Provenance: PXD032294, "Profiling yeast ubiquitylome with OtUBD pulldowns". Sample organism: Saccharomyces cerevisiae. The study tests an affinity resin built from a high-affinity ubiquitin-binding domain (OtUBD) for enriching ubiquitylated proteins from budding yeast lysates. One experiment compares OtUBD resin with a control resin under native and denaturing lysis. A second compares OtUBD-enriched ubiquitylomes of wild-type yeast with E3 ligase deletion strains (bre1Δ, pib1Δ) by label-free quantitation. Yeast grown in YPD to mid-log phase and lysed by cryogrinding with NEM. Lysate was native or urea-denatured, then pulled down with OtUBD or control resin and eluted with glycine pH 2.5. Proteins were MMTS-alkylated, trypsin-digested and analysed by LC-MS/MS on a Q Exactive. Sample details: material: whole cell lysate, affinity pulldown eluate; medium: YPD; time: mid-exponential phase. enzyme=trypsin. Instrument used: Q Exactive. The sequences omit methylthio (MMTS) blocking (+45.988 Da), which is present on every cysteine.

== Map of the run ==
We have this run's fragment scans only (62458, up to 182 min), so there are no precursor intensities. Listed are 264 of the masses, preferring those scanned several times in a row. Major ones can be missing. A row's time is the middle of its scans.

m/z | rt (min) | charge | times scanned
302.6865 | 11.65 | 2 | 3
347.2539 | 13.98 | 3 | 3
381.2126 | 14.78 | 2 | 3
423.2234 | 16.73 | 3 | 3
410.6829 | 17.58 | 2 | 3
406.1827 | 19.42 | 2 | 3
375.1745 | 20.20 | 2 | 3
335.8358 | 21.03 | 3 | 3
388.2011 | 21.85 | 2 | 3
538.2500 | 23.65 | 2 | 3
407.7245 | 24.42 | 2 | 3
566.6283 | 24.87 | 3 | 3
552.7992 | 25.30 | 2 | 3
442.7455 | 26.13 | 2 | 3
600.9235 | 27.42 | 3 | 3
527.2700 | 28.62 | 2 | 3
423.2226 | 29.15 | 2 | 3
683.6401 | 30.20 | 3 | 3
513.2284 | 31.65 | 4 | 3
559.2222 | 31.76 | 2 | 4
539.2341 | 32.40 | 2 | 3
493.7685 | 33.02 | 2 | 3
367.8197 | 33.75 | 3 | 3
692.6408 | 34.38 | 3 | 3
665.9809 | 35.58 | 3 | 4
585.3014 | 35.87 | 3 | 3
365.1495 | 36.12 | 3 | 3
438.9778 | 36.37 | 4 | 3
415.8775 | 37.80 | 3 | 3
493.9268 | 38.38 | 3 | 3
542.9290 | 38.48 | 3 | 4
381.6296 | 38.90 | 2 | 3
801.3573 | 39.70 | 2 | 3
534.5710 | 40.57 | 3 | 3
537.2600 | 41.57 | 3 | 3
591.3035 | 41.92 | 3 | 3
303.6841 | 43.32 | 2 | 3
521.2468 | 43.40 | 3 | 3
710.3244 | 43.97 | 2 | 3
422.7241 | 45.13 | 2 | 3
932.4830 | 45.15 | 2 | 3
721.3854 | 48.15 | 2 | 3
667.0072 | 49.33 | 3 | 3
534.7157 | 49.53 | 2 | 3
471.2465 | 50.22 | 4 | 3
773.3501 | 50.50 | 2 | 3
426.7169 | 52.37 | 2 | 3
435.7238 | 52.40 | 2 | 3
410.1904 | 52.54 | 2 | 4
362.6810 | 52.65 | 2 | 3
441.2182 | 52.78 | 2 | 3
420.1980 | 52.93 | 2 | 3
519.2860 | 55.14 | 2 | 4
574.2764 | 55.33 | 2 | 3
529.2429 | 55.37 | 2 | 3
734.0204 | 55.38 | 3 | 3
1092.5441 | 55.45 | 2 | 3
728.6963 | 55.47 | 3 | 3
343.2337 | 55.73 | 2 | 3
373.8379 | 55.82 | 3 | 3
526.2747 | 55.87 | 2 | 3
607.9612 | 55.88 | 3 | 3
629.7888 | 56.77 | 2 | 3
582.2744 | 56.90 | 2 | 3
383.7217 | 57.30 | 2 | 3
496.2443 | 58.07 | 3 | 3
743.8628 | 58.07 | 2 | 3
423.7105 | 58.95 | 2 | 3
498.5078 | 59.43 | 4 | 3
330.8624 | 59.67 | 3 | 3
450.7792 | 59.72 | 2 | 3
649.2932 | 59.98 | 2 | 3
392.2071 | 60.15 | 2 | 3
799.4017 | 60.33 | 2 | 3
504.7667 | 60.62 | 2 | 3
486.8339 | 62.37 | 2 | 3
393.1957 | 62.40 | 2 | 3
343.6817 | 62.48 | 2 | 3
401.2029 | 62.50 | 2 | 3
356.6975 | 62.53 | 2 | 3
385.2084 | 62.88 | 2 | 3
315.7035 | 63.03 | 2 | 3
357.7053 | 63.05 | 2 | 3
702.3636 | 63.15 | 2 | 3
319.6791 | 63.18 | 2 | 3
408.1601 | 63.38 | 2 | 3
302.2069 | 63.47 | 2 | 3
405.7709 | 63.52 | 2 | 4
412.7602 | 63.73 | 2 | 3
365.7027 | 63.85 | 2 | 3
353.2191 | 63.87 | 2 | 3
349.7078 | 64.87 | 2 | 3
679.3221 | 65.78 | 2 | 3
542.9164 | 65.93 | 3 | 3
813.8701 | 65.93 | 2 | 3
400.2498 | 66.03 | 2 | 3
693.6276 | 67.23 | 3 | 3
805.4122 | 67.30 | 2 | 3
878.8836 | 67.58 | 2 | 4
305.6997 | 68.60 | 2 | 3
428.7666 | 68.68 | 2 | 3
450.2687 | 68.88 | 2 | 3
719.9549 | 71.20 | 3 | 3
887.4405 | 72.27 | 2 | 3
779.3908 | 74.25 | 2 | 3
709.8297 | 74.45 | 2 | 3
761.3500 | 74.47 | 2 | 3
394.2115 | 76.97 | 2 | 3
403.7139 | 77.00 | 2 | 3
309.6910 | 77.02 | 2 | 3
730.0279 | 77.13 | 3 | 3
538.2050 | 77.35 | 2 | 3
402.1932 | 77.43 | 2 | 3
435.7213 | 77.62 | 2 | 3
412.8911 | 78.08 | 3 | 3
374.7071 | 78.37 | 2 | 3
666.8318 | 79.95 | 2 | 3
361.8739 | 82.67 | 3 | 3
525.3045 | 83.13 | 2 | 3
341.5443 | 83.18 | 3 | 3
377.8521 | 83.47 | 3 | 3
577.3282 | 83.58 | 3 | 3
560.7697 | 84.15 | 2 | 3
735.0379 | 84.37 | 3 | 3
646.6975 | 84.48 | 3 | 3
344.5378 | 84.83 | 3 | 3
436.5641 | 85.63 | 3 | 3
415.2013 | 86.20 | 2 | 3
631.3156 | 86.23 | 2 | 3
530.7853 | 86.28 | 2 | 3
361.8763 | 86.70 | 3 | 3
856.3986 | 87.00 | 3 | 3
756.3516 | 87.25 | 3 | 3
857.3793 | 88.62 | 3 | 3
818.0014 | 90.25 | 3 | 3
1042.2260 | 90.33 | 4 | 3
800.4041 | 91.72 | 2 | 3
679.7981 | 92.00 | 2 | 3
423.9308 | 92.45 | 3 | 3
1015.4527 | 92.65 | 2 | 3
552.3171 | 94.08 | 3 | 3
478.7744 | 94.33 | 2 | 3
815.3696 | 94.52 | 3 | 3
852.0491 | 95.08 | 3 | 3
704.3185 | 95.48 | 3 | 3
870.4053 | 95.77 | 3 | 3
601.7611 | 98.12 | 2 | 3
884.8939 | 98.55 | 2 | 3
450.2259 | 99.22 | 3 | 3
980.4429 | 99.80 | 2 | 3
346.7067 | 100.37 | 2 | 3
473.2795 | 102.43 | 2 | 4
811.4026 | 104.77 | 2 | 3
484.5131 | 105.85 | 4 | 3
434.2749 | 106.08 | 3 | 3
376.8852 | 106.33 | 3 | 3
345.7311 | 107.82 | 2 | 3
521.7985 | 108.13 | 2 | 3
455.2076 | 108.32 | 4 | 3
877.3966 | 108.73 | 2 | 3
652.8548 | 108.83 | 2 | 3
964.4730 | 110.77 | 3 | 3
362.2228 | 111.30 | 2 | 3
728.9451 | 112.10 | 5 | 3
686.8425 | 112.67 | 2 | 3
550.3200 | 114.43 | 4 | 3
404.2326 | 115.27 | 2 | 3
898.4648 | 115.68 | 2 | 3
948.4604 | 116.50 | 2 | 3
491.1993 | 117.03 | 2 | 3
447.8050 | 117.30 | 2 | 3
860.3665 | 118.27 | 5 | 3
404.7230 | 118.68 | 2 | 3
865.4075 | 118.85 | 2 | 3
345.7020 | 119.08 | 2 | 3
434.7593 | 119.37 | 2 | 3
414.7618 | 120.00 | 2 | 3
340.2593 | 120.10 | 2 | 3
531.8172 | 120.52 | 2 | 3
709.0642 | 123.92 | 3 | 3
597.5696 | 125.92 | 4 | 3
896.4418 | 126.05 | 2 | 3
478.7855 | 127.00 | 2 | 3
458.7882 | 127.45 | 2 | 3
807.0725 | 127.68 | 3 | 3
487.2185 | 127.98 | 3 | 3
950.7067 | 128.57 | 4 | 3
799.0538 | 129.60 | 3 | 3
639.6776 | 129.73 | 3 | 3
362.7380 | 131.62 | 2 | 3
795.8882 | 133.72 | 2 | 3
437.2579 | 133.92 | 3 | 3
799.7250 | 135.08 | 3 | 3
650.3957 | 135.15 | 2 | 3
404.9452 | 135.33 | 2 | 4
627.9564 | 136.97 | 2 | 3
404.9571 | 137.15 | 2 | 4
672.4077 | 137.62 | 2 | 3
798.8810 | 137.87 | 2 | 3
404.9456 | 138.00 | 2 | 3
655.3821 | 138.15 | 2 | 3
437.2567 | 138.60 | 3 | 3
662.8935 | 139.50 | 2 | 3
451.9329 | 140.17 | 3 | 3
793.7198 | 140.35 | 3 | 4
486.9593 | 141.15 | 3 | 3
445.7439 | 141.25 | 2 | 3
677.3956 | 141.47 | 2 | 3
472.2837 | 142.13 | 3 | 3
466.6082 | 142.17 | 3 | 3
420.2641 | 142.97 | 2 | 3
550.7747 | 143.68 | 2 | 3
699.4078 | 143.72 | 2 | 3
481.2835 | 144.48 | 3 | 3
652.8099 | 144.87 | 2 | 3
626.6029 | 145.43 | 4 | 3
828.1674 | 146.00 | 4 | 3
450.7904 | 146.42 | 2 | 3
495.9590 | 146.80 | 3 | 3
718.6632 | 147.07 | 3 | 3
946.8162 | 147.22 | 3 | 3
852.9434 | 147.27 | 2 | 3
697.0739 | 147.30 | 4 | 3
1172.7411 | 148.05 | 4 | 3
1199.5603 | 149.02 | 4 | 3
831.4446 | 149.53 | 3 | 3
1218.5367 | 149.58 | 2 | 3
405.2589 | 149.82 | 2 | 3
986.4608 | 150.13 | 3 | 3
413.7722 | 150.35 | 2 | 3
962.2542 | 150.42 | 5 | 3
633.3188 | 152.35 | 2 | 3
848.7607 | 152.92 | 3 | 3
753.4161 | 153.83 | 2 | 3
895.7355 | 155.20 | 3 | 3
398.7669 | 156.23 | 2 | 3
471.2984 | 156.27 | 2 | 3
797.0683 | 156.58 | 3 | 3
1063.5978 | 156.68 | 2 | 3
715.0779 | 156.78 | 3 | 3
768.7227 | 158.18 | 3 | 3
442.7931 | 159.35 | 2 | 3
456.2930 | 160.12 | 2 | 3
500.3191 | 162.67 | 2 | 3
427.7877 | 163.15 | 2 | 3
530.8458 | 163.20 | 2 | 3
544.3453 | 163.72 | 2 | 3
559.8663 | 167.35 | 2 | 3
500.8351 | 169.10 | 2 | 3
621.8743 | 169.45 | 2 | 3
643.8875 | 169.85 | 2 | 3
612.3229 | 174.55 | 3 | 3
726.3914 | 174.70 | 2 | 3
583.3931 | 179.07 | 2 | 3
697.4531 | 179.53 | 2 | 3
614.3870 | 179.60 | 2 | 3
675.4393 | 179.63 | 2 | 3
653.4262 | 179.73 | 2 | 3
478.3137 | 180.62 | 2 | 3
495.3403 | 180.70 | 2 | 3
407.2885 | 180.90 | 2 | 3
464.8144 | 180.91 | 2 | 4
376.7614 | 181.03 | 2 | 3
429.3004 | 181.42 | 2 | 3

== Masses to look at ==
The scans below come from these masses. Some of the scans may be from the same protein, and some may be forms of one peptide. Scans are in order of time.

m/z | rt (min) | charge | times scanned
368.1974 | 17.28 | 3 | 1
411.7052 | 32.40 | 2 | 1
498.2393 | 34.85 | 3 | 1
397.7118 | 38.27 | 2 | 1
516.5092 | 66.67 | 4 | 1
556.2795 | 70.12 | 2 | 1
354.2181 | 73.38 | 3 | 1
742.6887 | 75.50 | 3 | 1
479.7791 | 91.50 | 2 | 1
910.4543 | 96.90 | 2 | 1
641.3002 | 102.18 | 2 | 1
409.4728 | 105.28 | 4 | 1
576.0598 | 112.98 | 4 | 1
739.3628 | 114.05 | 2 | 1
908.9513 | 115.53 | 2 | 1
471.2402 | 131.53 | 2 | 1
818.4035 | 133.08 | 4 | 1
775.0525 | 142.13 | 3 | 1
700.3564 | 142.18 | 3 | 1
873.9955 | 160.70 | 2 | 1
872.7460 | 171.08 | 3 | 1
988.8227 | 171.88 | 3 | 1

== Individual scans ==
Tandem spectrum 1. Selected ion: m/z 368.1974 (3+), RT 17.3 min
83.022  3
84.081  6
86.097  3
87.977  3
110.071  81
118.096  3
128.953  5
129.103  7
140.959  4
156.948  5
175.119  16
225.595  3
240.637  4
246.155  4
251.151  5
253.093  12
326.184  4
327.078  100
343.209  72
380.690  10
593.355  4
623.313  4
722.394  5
Best candidate: HDKELHPAR
Estimated probability: 99%
Protein: ATP-dependent RNA helicase DBP9 (DBP9, Q06218)
Matched peaks: 84.08 imm. K-NH3 | 86.10 imm. L/I | 110.07 imm. H | 175.12 y1 | 240.64 y4 2+ | 246.16 y2 | 251.15 LH internal | 253.09 b2 | 326.18 y3-NH3 | 343.21 y3 | 380.69 b6 2+ | 593.36 y5 | 623.31 b5 | 722.39 y6

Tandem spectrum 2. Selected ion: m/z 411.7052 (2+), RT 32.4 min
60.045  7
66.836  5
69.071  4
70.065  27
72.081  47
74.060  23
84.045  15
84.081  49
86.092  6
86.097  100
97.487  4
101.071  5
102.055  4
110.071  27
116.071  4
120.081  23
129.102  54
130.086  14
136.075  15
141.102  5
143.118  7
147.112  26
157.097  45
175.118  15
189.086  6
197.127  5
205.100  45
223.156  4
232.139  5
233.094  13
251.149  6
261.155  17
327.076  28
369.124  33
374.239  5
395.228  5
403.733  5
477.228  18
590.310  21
Best candidate: TMLSENK
Estimated probability: 95%
Protein: Ribosomal lysine N-methyltransferase 1 (RKM1, Q08961)
Matched peaks: 60.05 imm. S | 74.06 a1 | 84.05 imm. E-H2O | 84.08 imm. K-NH3 | 86.10 imm. L/I | 102.06 imm. E | 129.10 y1-H2O | 130.09 y1-NH3 | 147.11 y1 | 205.10 a2 | 233.09 b2 | 261.16 y2 | 477.23 y4 | 590.31 y5

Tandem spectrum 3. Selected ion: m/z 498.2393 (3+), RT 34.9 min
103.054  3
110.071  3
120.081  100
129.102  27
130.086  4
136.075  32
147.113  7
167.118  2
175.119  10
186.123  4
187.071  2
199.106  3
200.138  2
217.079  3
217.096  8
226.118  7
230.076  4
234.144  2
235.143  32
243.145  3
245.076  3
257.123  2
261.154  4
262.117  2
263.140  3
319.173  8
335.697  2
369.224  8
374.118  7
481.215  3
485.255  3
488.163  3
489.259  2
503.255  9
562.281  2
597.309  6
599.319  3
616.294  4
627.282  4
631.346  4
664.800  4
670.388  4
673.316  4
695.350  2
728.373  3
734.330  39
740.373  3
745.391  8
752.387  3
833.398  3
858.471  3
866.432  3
Best candidate: FNDEEINKNQNK
Estimated probability: 99%
Protein: ATP-dependent RNA helicase DBP9 (DBP9, Q06218)
Matched peaks: 120.08 imm. F | 129.10 y1-H2O | 130.09 y1-NH3 | 147.11 y1 | 243.15 y2-H2O | 261.15 y2 | 262.12 b2 | 374.12 DEE internal | 485.26 y8-H2O 2+ | 503.26 y4 | 616.29 y10 2+ | 631.35 y5 | 664.80 b11-H2O 2+ | 673.32 y11 2+ | 728.37 y6-NH3 | 745.39 y6 | 858.47 y7

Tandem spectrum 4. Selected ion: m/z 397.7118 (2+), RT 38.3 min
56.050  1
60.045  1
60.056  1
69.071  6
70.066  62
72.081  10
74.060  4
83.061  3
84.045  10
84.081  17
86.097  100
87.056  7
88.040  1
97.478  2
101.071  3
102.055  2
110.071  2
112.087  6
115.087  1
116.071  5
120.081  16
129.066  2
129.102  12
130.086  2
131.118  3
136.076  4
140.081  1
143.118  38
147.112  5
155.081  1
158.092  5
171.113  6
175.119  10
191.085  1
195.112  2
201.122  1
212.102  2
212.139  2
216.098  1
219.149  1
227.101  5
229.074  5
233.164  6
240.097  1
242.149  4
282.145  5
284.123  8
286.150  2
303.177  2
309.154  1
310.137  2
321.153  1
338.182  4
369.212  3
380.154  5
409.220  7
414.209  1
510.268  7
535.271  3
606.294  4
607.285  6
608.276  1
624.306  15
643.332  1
Best candidate: GLNTAYR
Estimated probability: 99%
Protein: 2-methoxy-6-polyprenyl-1,4-benzoquinol methylase, mitochondrial (COQ5, P49017)
Matched peaks: 74.06 imm. T | 86.10 imm. L/I | 87.06 imm. N | 112.09 imm. R-NH3 | 136.08 imm. Y | 143.12 a2 | 158.09 y1-NH3 | 171.11 b2 | 175.12 y1 | 216.10 NT internal | 321.15 y2-NH3 | 338.18 y2 | 409.22 y3 | 510.27 y4 | 606.29 y5-H2O | 607.29 y5-NH3 | 624.31 y5

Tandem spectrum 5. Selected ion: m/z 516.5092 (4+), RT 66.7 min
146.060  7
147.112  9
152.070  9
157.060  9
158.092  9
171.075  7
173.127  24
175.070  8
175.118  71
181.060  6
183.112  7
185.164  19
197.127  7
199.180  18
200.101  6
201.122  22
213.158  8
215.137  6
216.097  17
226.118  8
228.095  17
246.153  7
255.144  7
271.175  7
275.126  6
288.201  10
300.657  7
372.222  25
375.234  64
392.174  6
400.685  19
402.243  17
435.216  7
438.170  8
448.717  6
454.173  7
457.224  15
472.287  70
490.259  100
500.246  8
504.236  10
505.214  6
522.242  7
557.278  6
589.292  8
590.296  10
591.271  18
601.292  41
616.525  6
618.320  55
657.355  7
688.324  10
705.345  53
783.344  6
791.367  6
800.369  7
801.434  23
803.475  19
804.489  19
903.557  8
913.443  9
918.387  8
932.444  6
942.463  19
Best candidate: FKHGENSLLSSGTSQDSLR
Estimated probability: 99%
Protein: ATP-dependent 6-phosphofructokinase subunit alpha (PFK1, P16861)
Matched peaks: 157.06 SS-H2O internal | 158.09 y1-NH3 | 173.13 SL-CO internal | 175.07 SS internal | 175.12 y1 | 183.11 SL-H2O internal | 201.12 SL internal | 216.10 SQ internal | 271.18 y2-NH3 | 288.20 y2 | 300.66 y5-H2O 2+ | 375.23 y3 | 392.17 b7-NH3 2+ | 400.69 b7 2+ | 438.17 HGEN internal | 448.72 b8-NH3 2+ | 457.22 b8 2+ | 490.26 y4 | 557.28 b10 2+ | 601.29 y5-NH3 | 618.32 y5 | 688.32 y6-NH3 | 705.35 y6 | 783.34 b7-NH3 | 800.37 b7 | 913.44 b8 | 932.44 y9-H2O

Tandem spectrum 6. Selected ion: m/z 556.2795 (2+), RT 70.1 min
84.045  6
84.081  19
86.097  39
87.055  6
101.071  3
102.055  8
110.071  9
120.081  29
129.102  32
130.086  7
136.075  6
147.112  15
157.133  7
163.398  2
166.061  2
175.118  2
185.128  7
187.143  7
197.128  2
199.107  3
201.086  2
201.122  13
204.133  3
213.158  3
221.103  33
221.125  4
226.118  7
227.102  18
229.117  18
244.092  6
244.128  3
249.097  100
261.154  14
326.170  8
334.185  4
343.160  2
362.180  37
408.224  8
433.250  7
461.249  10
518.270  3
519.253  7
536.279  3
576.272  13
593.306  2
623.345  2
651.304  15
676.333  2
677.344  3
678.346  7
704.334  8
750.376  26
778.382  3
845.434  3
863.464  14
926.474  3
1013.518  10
Best candidate: [-17.0265]-QHIVDQFNK
Estimated probability: 99%
Protein: ATP-dependent RNA helicase DBP9 (DBP9, Q06218)
Matched peaks: 84.05 a1 | 84.08 imm. K-NH3 | 86.10 imm. L/I | 87.06 imm. N | 101.07 imm. Q | 110.07 imm. H | 120.08 imm. F | 129.10 y1-H2O | 130.09 y1-NH3 | 147.11 y1 | 213.16 IV internal | 221.10 a2 | 244.09 DQ internal | 244.13 y2-NH3 | 249.10 b2 | 261.15 y2 | 334.19 a3 | 343.16 VDQ internal | 362.18 b3 | 408.22 y3 | 433.25 a4 | 461.25 b4 | 518.27 y4-H2O | 519.25 y4-NH3 | 536.28 y4 | 576.27 b5 | 651.30 y5 | 704.33 b6 | 750.38 y6 | 863.46 y7

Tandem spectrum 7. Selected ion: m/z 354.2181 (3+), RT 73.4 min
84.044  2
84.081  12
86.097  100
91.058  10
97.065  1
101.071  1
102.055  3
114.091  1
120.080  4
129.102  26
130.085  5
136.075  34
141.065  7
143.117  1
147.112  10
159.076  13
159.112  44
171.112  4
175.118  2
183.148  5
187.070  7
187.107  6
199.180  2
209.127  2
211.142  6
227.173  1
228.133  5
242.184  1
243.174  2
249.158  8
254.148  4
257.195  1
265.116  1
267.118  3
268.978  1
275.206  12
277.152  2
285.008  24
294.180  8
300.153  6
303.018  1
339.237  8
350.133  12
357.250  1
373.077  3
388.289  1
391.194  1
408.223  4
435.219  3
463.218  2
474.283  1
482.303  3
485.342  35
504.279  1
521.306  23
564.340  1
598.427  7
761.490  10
Best candidate: IGEYLPLKK
Estimated probability: 99%
Protein: ATP-dependent RNA helicase DBP9 (DBP9, Q06218)
Matched peaks: 84.04 imm. E-H2O | 84.08 imm. K-NH3 | 86.10 imm. L/I | 102.06 imm. E | 129.10 y1-H2O | 130.09 y1-NH3 | 136.08 imm. Y | 143.12 a2 | 147.11 y1 | 159.08 GE-CO internal | 171.11 b2 | 183.15 LP-CO internal | 187.07 GE internal | 211.14 LP internal | 242.18 LK internal | 243.17 y4 2+ | 249.16 YL-CO internal | 257.20 y2-H2O | 275.21 y2 | 277.15 YL internal | 300.15 b3 | 339.24 PLK internal | 350.13 GEY internal | 388.29 y3 | 435.22 a4 | 463.22 b4 | 474.28 y8 2+ | 485.34 y4 | 598.43 y5 | 761.49 y6

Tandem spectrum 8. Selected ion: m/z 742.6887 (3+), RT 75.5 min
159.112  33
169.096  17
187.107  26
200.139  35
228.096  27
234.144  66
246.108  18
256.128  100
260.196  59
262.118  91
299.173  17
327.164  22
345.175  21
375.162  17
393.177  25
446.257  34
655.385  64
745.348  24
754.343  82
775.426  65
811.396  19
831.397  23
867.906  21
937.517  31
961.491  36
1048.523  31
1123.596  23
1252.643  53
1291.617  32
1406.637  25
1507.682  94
Best candidate: VSSAFNITDENSGESGGKGEIK
Estimated probability: 99%
Protein: Intermembrane lipid transfer protein VPS13 (VPS13, Q07878)
Matched peaks: 159.11 a2 | 169.10 b2-H2O | 187.11 b2 | 228.10 SSA-H2O internal | 246.11 SSA internal | 256.13 b3-H2O | 260.20 y2 | 262.12 FN internal | 327.16 b4-H2O | 345.18 b4 | 393.18 SSAF internal | 446.26 y4 | 754.34 y15 2+ | 775.43 y8 | 867.91 y17 2+ | 961.49 y10 | 1048.52 y11 | 1291.62 y13 | 1406.64 y14 | 1507.68 y15

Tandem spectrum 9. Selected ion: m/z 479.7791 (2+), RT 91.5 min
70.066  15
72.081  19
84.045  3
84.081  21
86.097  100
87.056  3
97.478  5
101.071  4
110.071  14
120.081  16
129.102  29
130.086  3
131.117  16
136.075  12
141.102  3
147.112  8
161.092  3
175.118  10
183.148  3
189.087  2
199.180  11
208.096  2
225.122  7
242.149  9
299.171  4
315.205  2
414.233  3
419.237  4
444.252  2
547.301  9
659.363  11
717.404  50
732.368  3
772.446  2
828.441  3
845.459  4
Best candidate: LQGIQMLR
Estimated probability: 99%
Protein: Ribosomal lysine N-methyltransferase 1 (RKM1, Q08961)
Matched peaks: 84.05 imm. Q-NH3 | 86.10 imm. L/I | 101.07 imm. Q | 175.12 y1 | 225.12 b2-NH3 | 242.15 b2 | 299.17 b3 | 419.24 y3 | 547.30 y4 | 717.40 y6 | 828.44 y7-NH3 | 845.46 y7

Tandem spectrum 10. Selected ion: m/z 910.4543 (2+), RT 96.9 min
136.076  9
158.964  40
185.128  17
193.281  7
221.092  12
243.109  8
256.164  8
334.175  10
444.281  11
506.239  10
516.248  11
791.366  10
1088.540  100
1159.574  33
Best candidate: LAAYNQAPSIDAVNNMK
Estimated probability: 90%
Protein: Intermembrane lipid transfer protein VPS13 (VPS13, Q07878)
Matched peaks: 136.08 imm. Y | 185.13 b2 | 243.11 NQ internal | 256.16 b3 | 506.24 y4 | 516.25 b5-NH3 | 791.37 y7 | 1088.54 y10 | 1159.57 y11

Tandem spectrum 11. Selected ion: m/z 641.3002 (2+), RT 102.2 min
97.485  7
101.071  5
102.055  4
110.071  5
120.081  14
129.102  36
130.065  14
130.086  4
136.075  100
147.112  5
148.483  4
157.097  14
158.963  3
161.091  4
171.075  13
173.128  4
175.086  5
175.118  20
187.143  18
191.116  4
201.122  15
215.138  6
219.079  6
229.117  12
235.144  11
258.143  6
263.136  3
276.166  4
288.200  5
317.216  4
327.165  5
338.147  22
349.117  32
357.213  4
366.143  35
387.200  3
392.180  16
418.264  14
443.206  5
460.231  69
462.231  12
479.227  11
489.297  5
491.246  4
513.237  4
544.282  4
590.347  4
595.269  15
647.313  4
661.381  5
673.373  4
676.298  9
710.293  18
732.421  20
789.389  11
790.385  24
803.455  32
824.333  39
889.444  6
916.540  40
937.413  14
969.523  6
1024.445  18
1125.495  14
Best candidate: GVTSLNDCGLTR
Estimated probability: 99%
Protein: Intermembrane lipid transfer protein VPS13 (VPS13, Q07878)
Matched peaks: 129.10 a2 | 157.10 b2 | 175.12 y1 | 258.14 b3 | 276.17 y2 | 327.17 b4-H2O | 595.27 y5 | 710.29 y6 | 824.33 y7 | 937.41 y8 | 1024.45 y9 | 1125.50 y10

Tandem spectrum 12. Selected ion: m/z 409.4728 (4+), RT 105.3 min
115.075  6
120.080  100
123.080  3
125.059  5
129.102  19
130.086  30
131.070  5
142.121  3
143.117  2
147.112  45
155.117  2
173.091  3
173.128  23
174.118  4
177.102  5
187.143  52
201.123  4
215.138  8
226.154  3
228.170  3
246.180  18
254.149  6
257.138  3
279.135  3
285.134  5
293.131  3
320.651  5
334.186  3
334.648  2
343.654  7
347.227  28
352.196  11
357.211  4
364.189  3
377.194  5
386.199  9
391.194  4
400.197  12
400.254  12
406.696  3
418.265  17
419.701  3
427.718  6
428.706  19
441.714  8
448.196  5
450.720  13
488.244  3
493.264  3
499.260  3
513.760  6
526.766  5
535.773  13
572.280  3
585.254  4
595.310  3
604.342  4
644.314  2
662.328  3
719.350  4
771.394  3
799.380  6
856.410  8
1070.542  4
Best candidate: TIHFYHTLGFATVK
Estimated probability: 99%
Protein: ATP-dependent 6-phosphofructokinase subunit alpha (PFK1, P16861)
Matched peaks: 120.08 imm. F | 129.10 y1-H2O | 130.09 y1-NH3 | 147.11 y1 | 173.09 AT internal | 174.12 y3 2+ | 187.14 a2 | 201.12 y4-NH3 2+ | 215.14 b2 | 228.17 y2-H2O | 246.18 y2 | 257.14 HF-CO internal | 285.13 HF internal | 334.19 b3-H2O | 347.23 y3 | 352.20 b3 | 391.19 b6-H2O 2+ | 400.20 b6 2+ | 400.25 y4-H2O | 418.27 y4 | 441.71 b7-H2O 2+ | 448.20 HFY internal | 450.72 b7 2+ | 499.26 b4 | 526.77 b9-H2O 2+ | 535.77 b9 2+ | 585.25 HFYH internal | 604.34 y6-H2O | 644.31 b5-H2O | 662.33 b5 | 771.39 a6 | 799.38 b6 | 1070.54 b9

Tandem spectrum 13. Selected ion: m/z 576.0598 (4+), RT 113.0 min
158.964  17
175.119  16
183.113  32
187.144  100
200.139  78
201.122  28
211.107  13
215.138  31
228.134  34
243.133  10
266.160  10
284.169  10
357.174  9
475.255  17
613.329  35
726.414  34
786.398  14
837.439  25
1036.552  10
Best candidate: NLEAPLRDPIQEAQLSELHK
Estimated probability: 90%
Protein: Intermembrane lipid transfer protein VPS13 (VPS13, Q07878)
Matched peaks: 183.11 LS-H2O internal | 200.14 a2 | 201.12 LS internal | 211.11 b2-NH3 | 215.14 LE-CO internal | 228.13 b2 | 243.13 LE internal | 266.16 y2-H2O | 284.17 y2 | 357.17 b3 | 613.33 y5 | 726.41 y6 | 837.44 y7-NH3 | 1036.55 y9-H2O

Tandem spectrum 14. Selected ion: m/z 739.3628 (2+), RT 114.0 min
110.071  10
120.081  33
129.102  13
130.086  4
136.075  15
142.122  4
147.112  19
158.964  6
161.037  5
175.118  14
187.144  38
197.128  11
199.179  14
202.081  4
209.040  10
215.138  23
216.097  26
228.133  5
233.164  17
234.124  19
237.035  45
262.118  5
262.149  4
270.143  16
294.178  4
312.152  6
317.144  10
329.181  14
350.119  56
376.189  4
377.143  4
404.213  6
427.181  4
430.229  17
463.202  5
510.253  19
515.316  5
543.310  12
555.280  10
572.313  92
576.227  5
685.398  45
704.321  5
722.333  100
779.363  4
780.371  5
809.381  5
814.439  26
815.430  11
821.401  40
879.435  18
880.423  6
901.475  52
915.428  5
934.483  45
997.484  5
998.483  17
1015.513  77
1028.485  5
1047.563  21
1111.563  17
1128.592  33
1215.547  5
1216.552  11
Best candidate: SCILNSELPVNSR
Estimated probability: 99%
Protein: ATP-dependent RNA helicase DBP9 (DBP9, Q06218)
Matched peaks: 175.12 y1 | 197.13 PV internal | 202.08 NS internal | 209.04 a2 | 228.13 LN internal | 237.04 b2 | 262.15 y2 | 350.12 b3 | 376.19 y3 | 463.20 b4 | 555.28 y5-NH3 | 572.31 y5 | 685.40 y6 | 814.44 y7 | 901.48 y8 | 998.48 y9-NH3 | 1015.51 y9 | 1111.56 y10-NH3 | 1128.59 y10

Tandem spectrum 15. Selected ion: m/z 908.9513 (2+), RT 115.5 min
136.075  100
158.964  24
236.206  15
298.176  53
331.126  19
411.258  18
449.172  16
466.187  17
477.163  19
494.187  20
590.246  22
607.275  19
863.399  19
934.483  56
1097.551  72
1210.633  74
Best candidate: QSDYIIYSVEASNISK
Estimated probability: 90%
Protein: Prephenate dehydrogenase [NADP(+)] (TYR1, P20049)
Matched peaks: 136.08 imm. Y | 331.13 b3 | 477.16 b4-NH3 | 494.19 b4 | 590.25 b5-NH3 | 607.28 b5 | 934.48 y9 | 1097.55 y10 | 1210.63 y11

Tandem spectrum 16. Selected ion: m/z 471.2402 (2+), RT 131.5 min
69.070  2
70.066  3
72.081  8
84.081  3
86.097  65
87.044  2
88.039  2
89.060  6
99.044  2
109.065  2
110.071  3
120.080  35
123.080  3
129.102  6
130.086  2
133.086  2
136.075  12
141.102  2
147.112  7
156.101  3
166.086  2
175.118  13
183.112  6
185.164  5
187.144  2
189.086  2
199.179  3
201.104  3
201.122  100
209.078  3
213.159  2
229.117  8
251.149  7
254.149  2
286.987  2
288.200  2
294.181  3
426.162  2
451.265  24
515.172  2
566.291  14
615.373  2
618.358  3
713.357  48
Best candidate: DIFDYIR
Estimated probability: 98%
Protein: Phosphoribomutase (PRM15, Q03262)
Matched peaks: 86.10 imm. L/I | 88.04 a1 | 120.08 imm. F | 136.08 imm. Y | 175.12 y1 | 201.12 a2 | 229.12 b2 | 288.20 y2 | 426.16 FDY internal | 451.27 y3 | 566.29 y4 | 713.36 y5

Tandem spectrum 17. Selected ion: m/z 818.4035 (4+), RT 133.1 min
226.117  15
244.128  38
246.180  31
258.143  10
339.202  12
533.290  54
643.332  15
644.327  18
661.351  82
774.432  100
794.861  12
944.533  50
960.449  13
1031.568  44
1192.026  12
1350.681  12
Best candidate: AATLYCLSHGHKPYAIM[+15.9949]N[+0.9840]GFSGLIQTGEVK selected as M+1
Estimated probability: 85%
Protein: ATP-dependent 6-phosphofructokinase subunit alpha (PFK1, P16861)
Matched peaks: 226.12 b3-H2O | 244.13 b3 | 246.18 y2 | 258.14 y5-H2O 2+ | 339.20 b4-H2O | 533.29 y5 | 643.33 y6-H2O | 644.33 y6-NH3 | 661.35 y6 | 774.43 y7 | 794.86 b14 2+ | 944.53 y9 | 960.45 b17 2+ | 1031.57 y10 | 1192.03 b22 2+ | 1350.68 y13

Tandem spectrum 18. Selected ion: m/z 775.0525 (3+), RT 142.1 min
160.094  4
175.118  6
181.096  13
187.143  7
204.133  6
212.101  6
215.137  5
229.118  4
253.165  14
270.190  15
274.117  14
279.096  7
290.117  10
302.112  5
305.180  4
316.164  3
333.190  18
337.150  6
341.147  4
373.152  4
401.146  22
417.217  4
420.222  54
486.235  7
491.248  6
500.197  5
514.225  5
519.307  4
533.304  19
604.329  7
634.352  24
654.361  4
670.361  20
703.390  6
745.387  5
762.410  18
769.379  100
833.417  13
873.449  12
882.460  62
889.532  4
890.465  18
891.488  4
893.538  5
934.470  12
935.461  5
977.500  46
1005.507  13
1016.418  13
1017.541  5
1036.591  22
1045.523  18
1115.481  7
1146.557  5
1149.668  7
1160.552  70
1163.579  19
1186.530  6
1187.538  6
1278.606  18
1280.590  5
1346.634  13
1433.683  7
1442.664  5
Best candidate: IRPASEDIYDWSQQTLSWK
Estimated probability: 99%
Protein: Intermembrane lipid transfer protein VPS13 (VPS13, Q07878)
Matched peaks: 175.12 b3-H2O 2+ | 187.14 TL-CO internal | 215.14 TL internal | 229.12 DI internal | 253.17 b2-NH3 | 270.19 b2 | 274.12 WS internal | 279.10 YD internal | 302.11 DW internal | 316.16 y2-NH3 | 333.19 y2 | 420.22 y3 | 500.20 PASED internal | 533.30 y4 | 634.35 y5 | 654.36 b6 | 745.39 y6-NH3 | 762.41 y6 | 769.38 b7 | 873.45 y7-NH3 | 882.46 b8 | 890.47 y7 | 977.50 y8 | 1045.52 b9 | 1146.56 y9-NH3 | 1160.55 b10 | 1163.58 y9 | 1278.61 y10 | 1346.63 b11

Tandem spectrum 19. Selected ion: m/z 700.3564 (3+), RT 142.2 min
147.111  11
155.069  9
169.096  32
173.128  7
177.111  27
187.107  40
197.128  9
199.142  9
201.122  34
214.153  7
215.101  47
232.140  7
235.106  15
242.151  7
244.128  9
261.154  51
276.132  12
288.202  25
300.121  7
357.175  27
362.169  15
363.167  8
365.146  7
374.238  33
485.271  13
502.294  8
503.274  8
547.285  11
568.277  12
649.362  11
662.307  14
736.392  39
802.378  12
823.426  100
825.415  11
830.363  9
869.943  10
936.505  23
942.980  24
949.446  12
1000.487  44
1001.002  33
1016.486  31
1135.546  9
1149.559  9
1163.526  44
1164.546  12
Best candidate: VDFAQRPDSFLSSFQLNK
Estimated probability: 99%
Protein: Intermembrane lipid transfer protein VPS13 (VPS13, Q07878)
Matched peaks: 147.11 y1 | 173.13 LS-CO internal | 187.11 a2 | 201.12 LS internal | 214.15 QL-CO internal | 215.10 b2 | 235.11 SF internal | 242.15 QL internal | 244.13 y2-NH3 | 261.15 y2 | 276.13 FQ internal | 362.17 b3 | 363.17 SFQ internal | 374.24 y3 | 485.27 y4-NH3 | 502.29 y4 | 649.36 y5 | 736.39 y6 | 823.43 y7 | 825.42 y14-NH3 2+ | 936.51 y8 | 942.98 y16 2+ | 1000.49 y17 2+ | 1016.49 b9 | 1135.55 a10 | 1163.53 b10

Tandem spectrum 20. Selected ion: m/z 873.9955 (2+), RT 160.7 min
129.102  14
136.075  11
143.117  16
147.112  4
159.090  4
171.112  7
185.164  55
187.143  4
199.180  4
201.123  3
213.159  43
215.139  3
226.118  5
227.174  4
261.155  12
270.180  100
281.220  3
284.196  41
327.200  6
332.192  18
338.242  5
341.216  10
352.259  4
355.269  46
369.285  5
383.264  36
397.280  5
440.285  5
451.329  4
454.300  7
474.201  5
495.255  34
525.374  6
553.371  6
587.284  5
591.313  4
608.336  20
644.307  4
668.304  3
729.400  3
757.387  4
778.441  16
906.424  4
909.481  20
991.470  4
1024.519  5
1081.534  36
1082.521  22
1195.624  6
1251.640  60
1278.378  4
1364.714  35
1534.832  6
Best candidate: VIGIIGLGDMGLLYANK
Estimated probability: 99%
Protein: Prephenate dehydrogenase [NADP(+)] (TYR1, P20049)
Matched peaks: 129.10 y1-H2O | 136.08 imm. Y | 143.12 IG-CO internal | 147.11 y1 | 171.11 IG internal | 185.16 a2 | 199.18 II-CO internal | 213.16 b2 | 227.17 II internal | 261.16 y2 | 270.18 b3 | 284.20 IGI internal | 332.19 y3 | 341.22 GIIG internal | 355.27 a4 | 383.26 b4 | 397.28 IGII internal | 495.26 y4 | 525.37 a6 | 553.37 b6 | 591.31 y5-NH3 | 608.34 y5 | 778.44 y7 | 909.48 y8 | 1024.52 y9 | 1081.53 y10 | 1251.64 y12 | 1364.71 y13 | 1534.83 y15

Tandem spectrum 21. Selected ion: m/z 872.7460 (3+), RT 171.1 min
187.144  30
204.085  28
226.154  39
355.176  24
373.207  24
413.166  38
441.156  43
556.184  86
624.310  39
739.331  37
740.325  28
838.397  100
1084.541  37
Best candidate: [-17.0265]-QDDVDLAEVDHAIQFVVDNSFTR
Estimated probability: 90%
Protein: Ribosomal lysine N-methyltransferase 1 (RKM1, Q08961)
Matched peaks: 413.17 a4 | 441.16 b4 | 556.18 b5 | 624.31 y5 | 739.33 y6 | 838.40 y7 | 1084.54 y9

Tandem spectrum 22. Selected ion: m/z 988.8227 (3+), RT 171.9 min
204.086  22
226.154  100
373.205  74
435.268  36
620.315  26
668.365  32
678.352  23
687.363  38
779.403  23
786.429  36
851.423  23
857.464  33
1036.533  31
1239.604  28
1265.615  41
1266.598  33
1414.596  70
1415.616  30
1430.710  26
Best candidate: QAAGNLISQGIDALVVCGGDGSLTGADLFR
Estimated probability: 60%
Protein: ATP-dependent 6-phosphofructokinase subunit alpha (PFK1, P16861), if the peptide is right
Matched peaks: 435.27 y3 | 668.37 b7 | 678.35 y6 | 779.40 y7 | 1036.53 y10 | 1265.62 y13 | 1414.60 y14

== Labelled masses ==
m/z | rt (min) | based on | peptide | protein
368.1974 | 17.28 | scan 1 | HDKELHPAR | DBP9
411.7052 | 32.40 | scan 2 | TMLSENK | RKM1
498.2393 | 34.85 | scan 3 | FNDEEINKNQNK | DBP9
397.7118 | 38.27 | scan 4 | GLNTAYR | COQ5
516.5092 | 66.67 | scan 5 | FKHGENSLLSSGTSQDSLR | PFK1
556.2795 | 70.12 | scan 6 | [-17.0265]-QHIVDQFNK | DBP9
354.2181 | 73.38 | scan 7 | IGEYLPLKK | DBP9
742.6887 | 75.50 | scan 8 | VSSAFNITDENSGESGGKGEIK | VPS13
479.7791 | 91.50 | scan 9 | LQGIQMLR | RKM1
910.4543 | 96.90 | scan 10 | LAAYNQAPSIDAVNNMK | VPS13
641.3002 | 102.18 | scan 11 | GVTSLNDCGLTR | VPS13
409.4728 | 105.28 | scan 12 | TIHFYHTLGFATVK | PFK1
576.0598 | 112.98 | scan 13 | NLEAPLRDPIQEAQLSELHK | VPS13
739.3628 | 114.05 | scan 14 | SCILNSELPVNSR | DBP9
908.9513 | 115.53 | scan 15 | QSDYIIYSVEASNISK | TYR1
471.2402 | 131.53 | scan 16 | DIFDYIR | PRM15
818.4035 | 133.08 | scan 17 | AATLYCLSHGHKPYAIM[+15.9949]N[+0.9840]GFSGLIQTGEVK selected as M+1 | PFK1
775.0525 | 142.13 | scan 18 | IRPASEDIYDWSQQTLSWK | VPS13
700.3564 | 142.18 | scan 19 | VDFAQRPDSFLSSFQLNK | VPS13
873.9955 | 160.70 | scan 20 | VIGIIGLGDMGLLYANK | TYR1
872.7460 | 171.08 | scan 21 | [-17.0265]-QDDVDLAEVDHAIQFVVDNSFTR | RKM1
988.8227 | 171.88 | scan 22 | QAAGNLISQGIDALVVCGGDGSLTGADLFR (uncertain) | PFK1, if the peptide is right

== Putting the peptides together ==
- Scans 1, 3, 6, 7 and 14: 5 peptides of ATP-dependent RNA helicase DBP9 (DBP9, Q06218). These scans cover residues 196-204, 235-246, 300-321 and 528-536 of its 594 residues.
- Scans 2, 9 and 21: 3 peptides of Ribosomal lysine N-methyltransferase 1 (RKM1, Q08961). These scans cover residues 391-398, 452-458 and 548-570 of its 583 residues.
- Scans 5, 12 and 17: 3 peptides of ATP-dependent 6-phosphofructokinase subunit alpha (PFK1, P16861). These scans cover residues 26-39, 44-62 and 614-643 of its 987 residues. Scan 22 may belong here too.
- Scans 8, 10, 11, 13, 18 and 19: 6 peptides of Intermembrane lipid transfer protein VPS13 (VPS13, Q07878). These scans cover residues 388-407, 545-562, 1198-1214, 1340-1361, 1418-1429 and 2035-2053 of its 3144 residues.
- Scans 15 and 20: 2 peptides of Prephenate dehydrogenase [NADP(+)] (TYR1, P20049). These scans cover residues 15-31 and 72-87 of its 452 residues.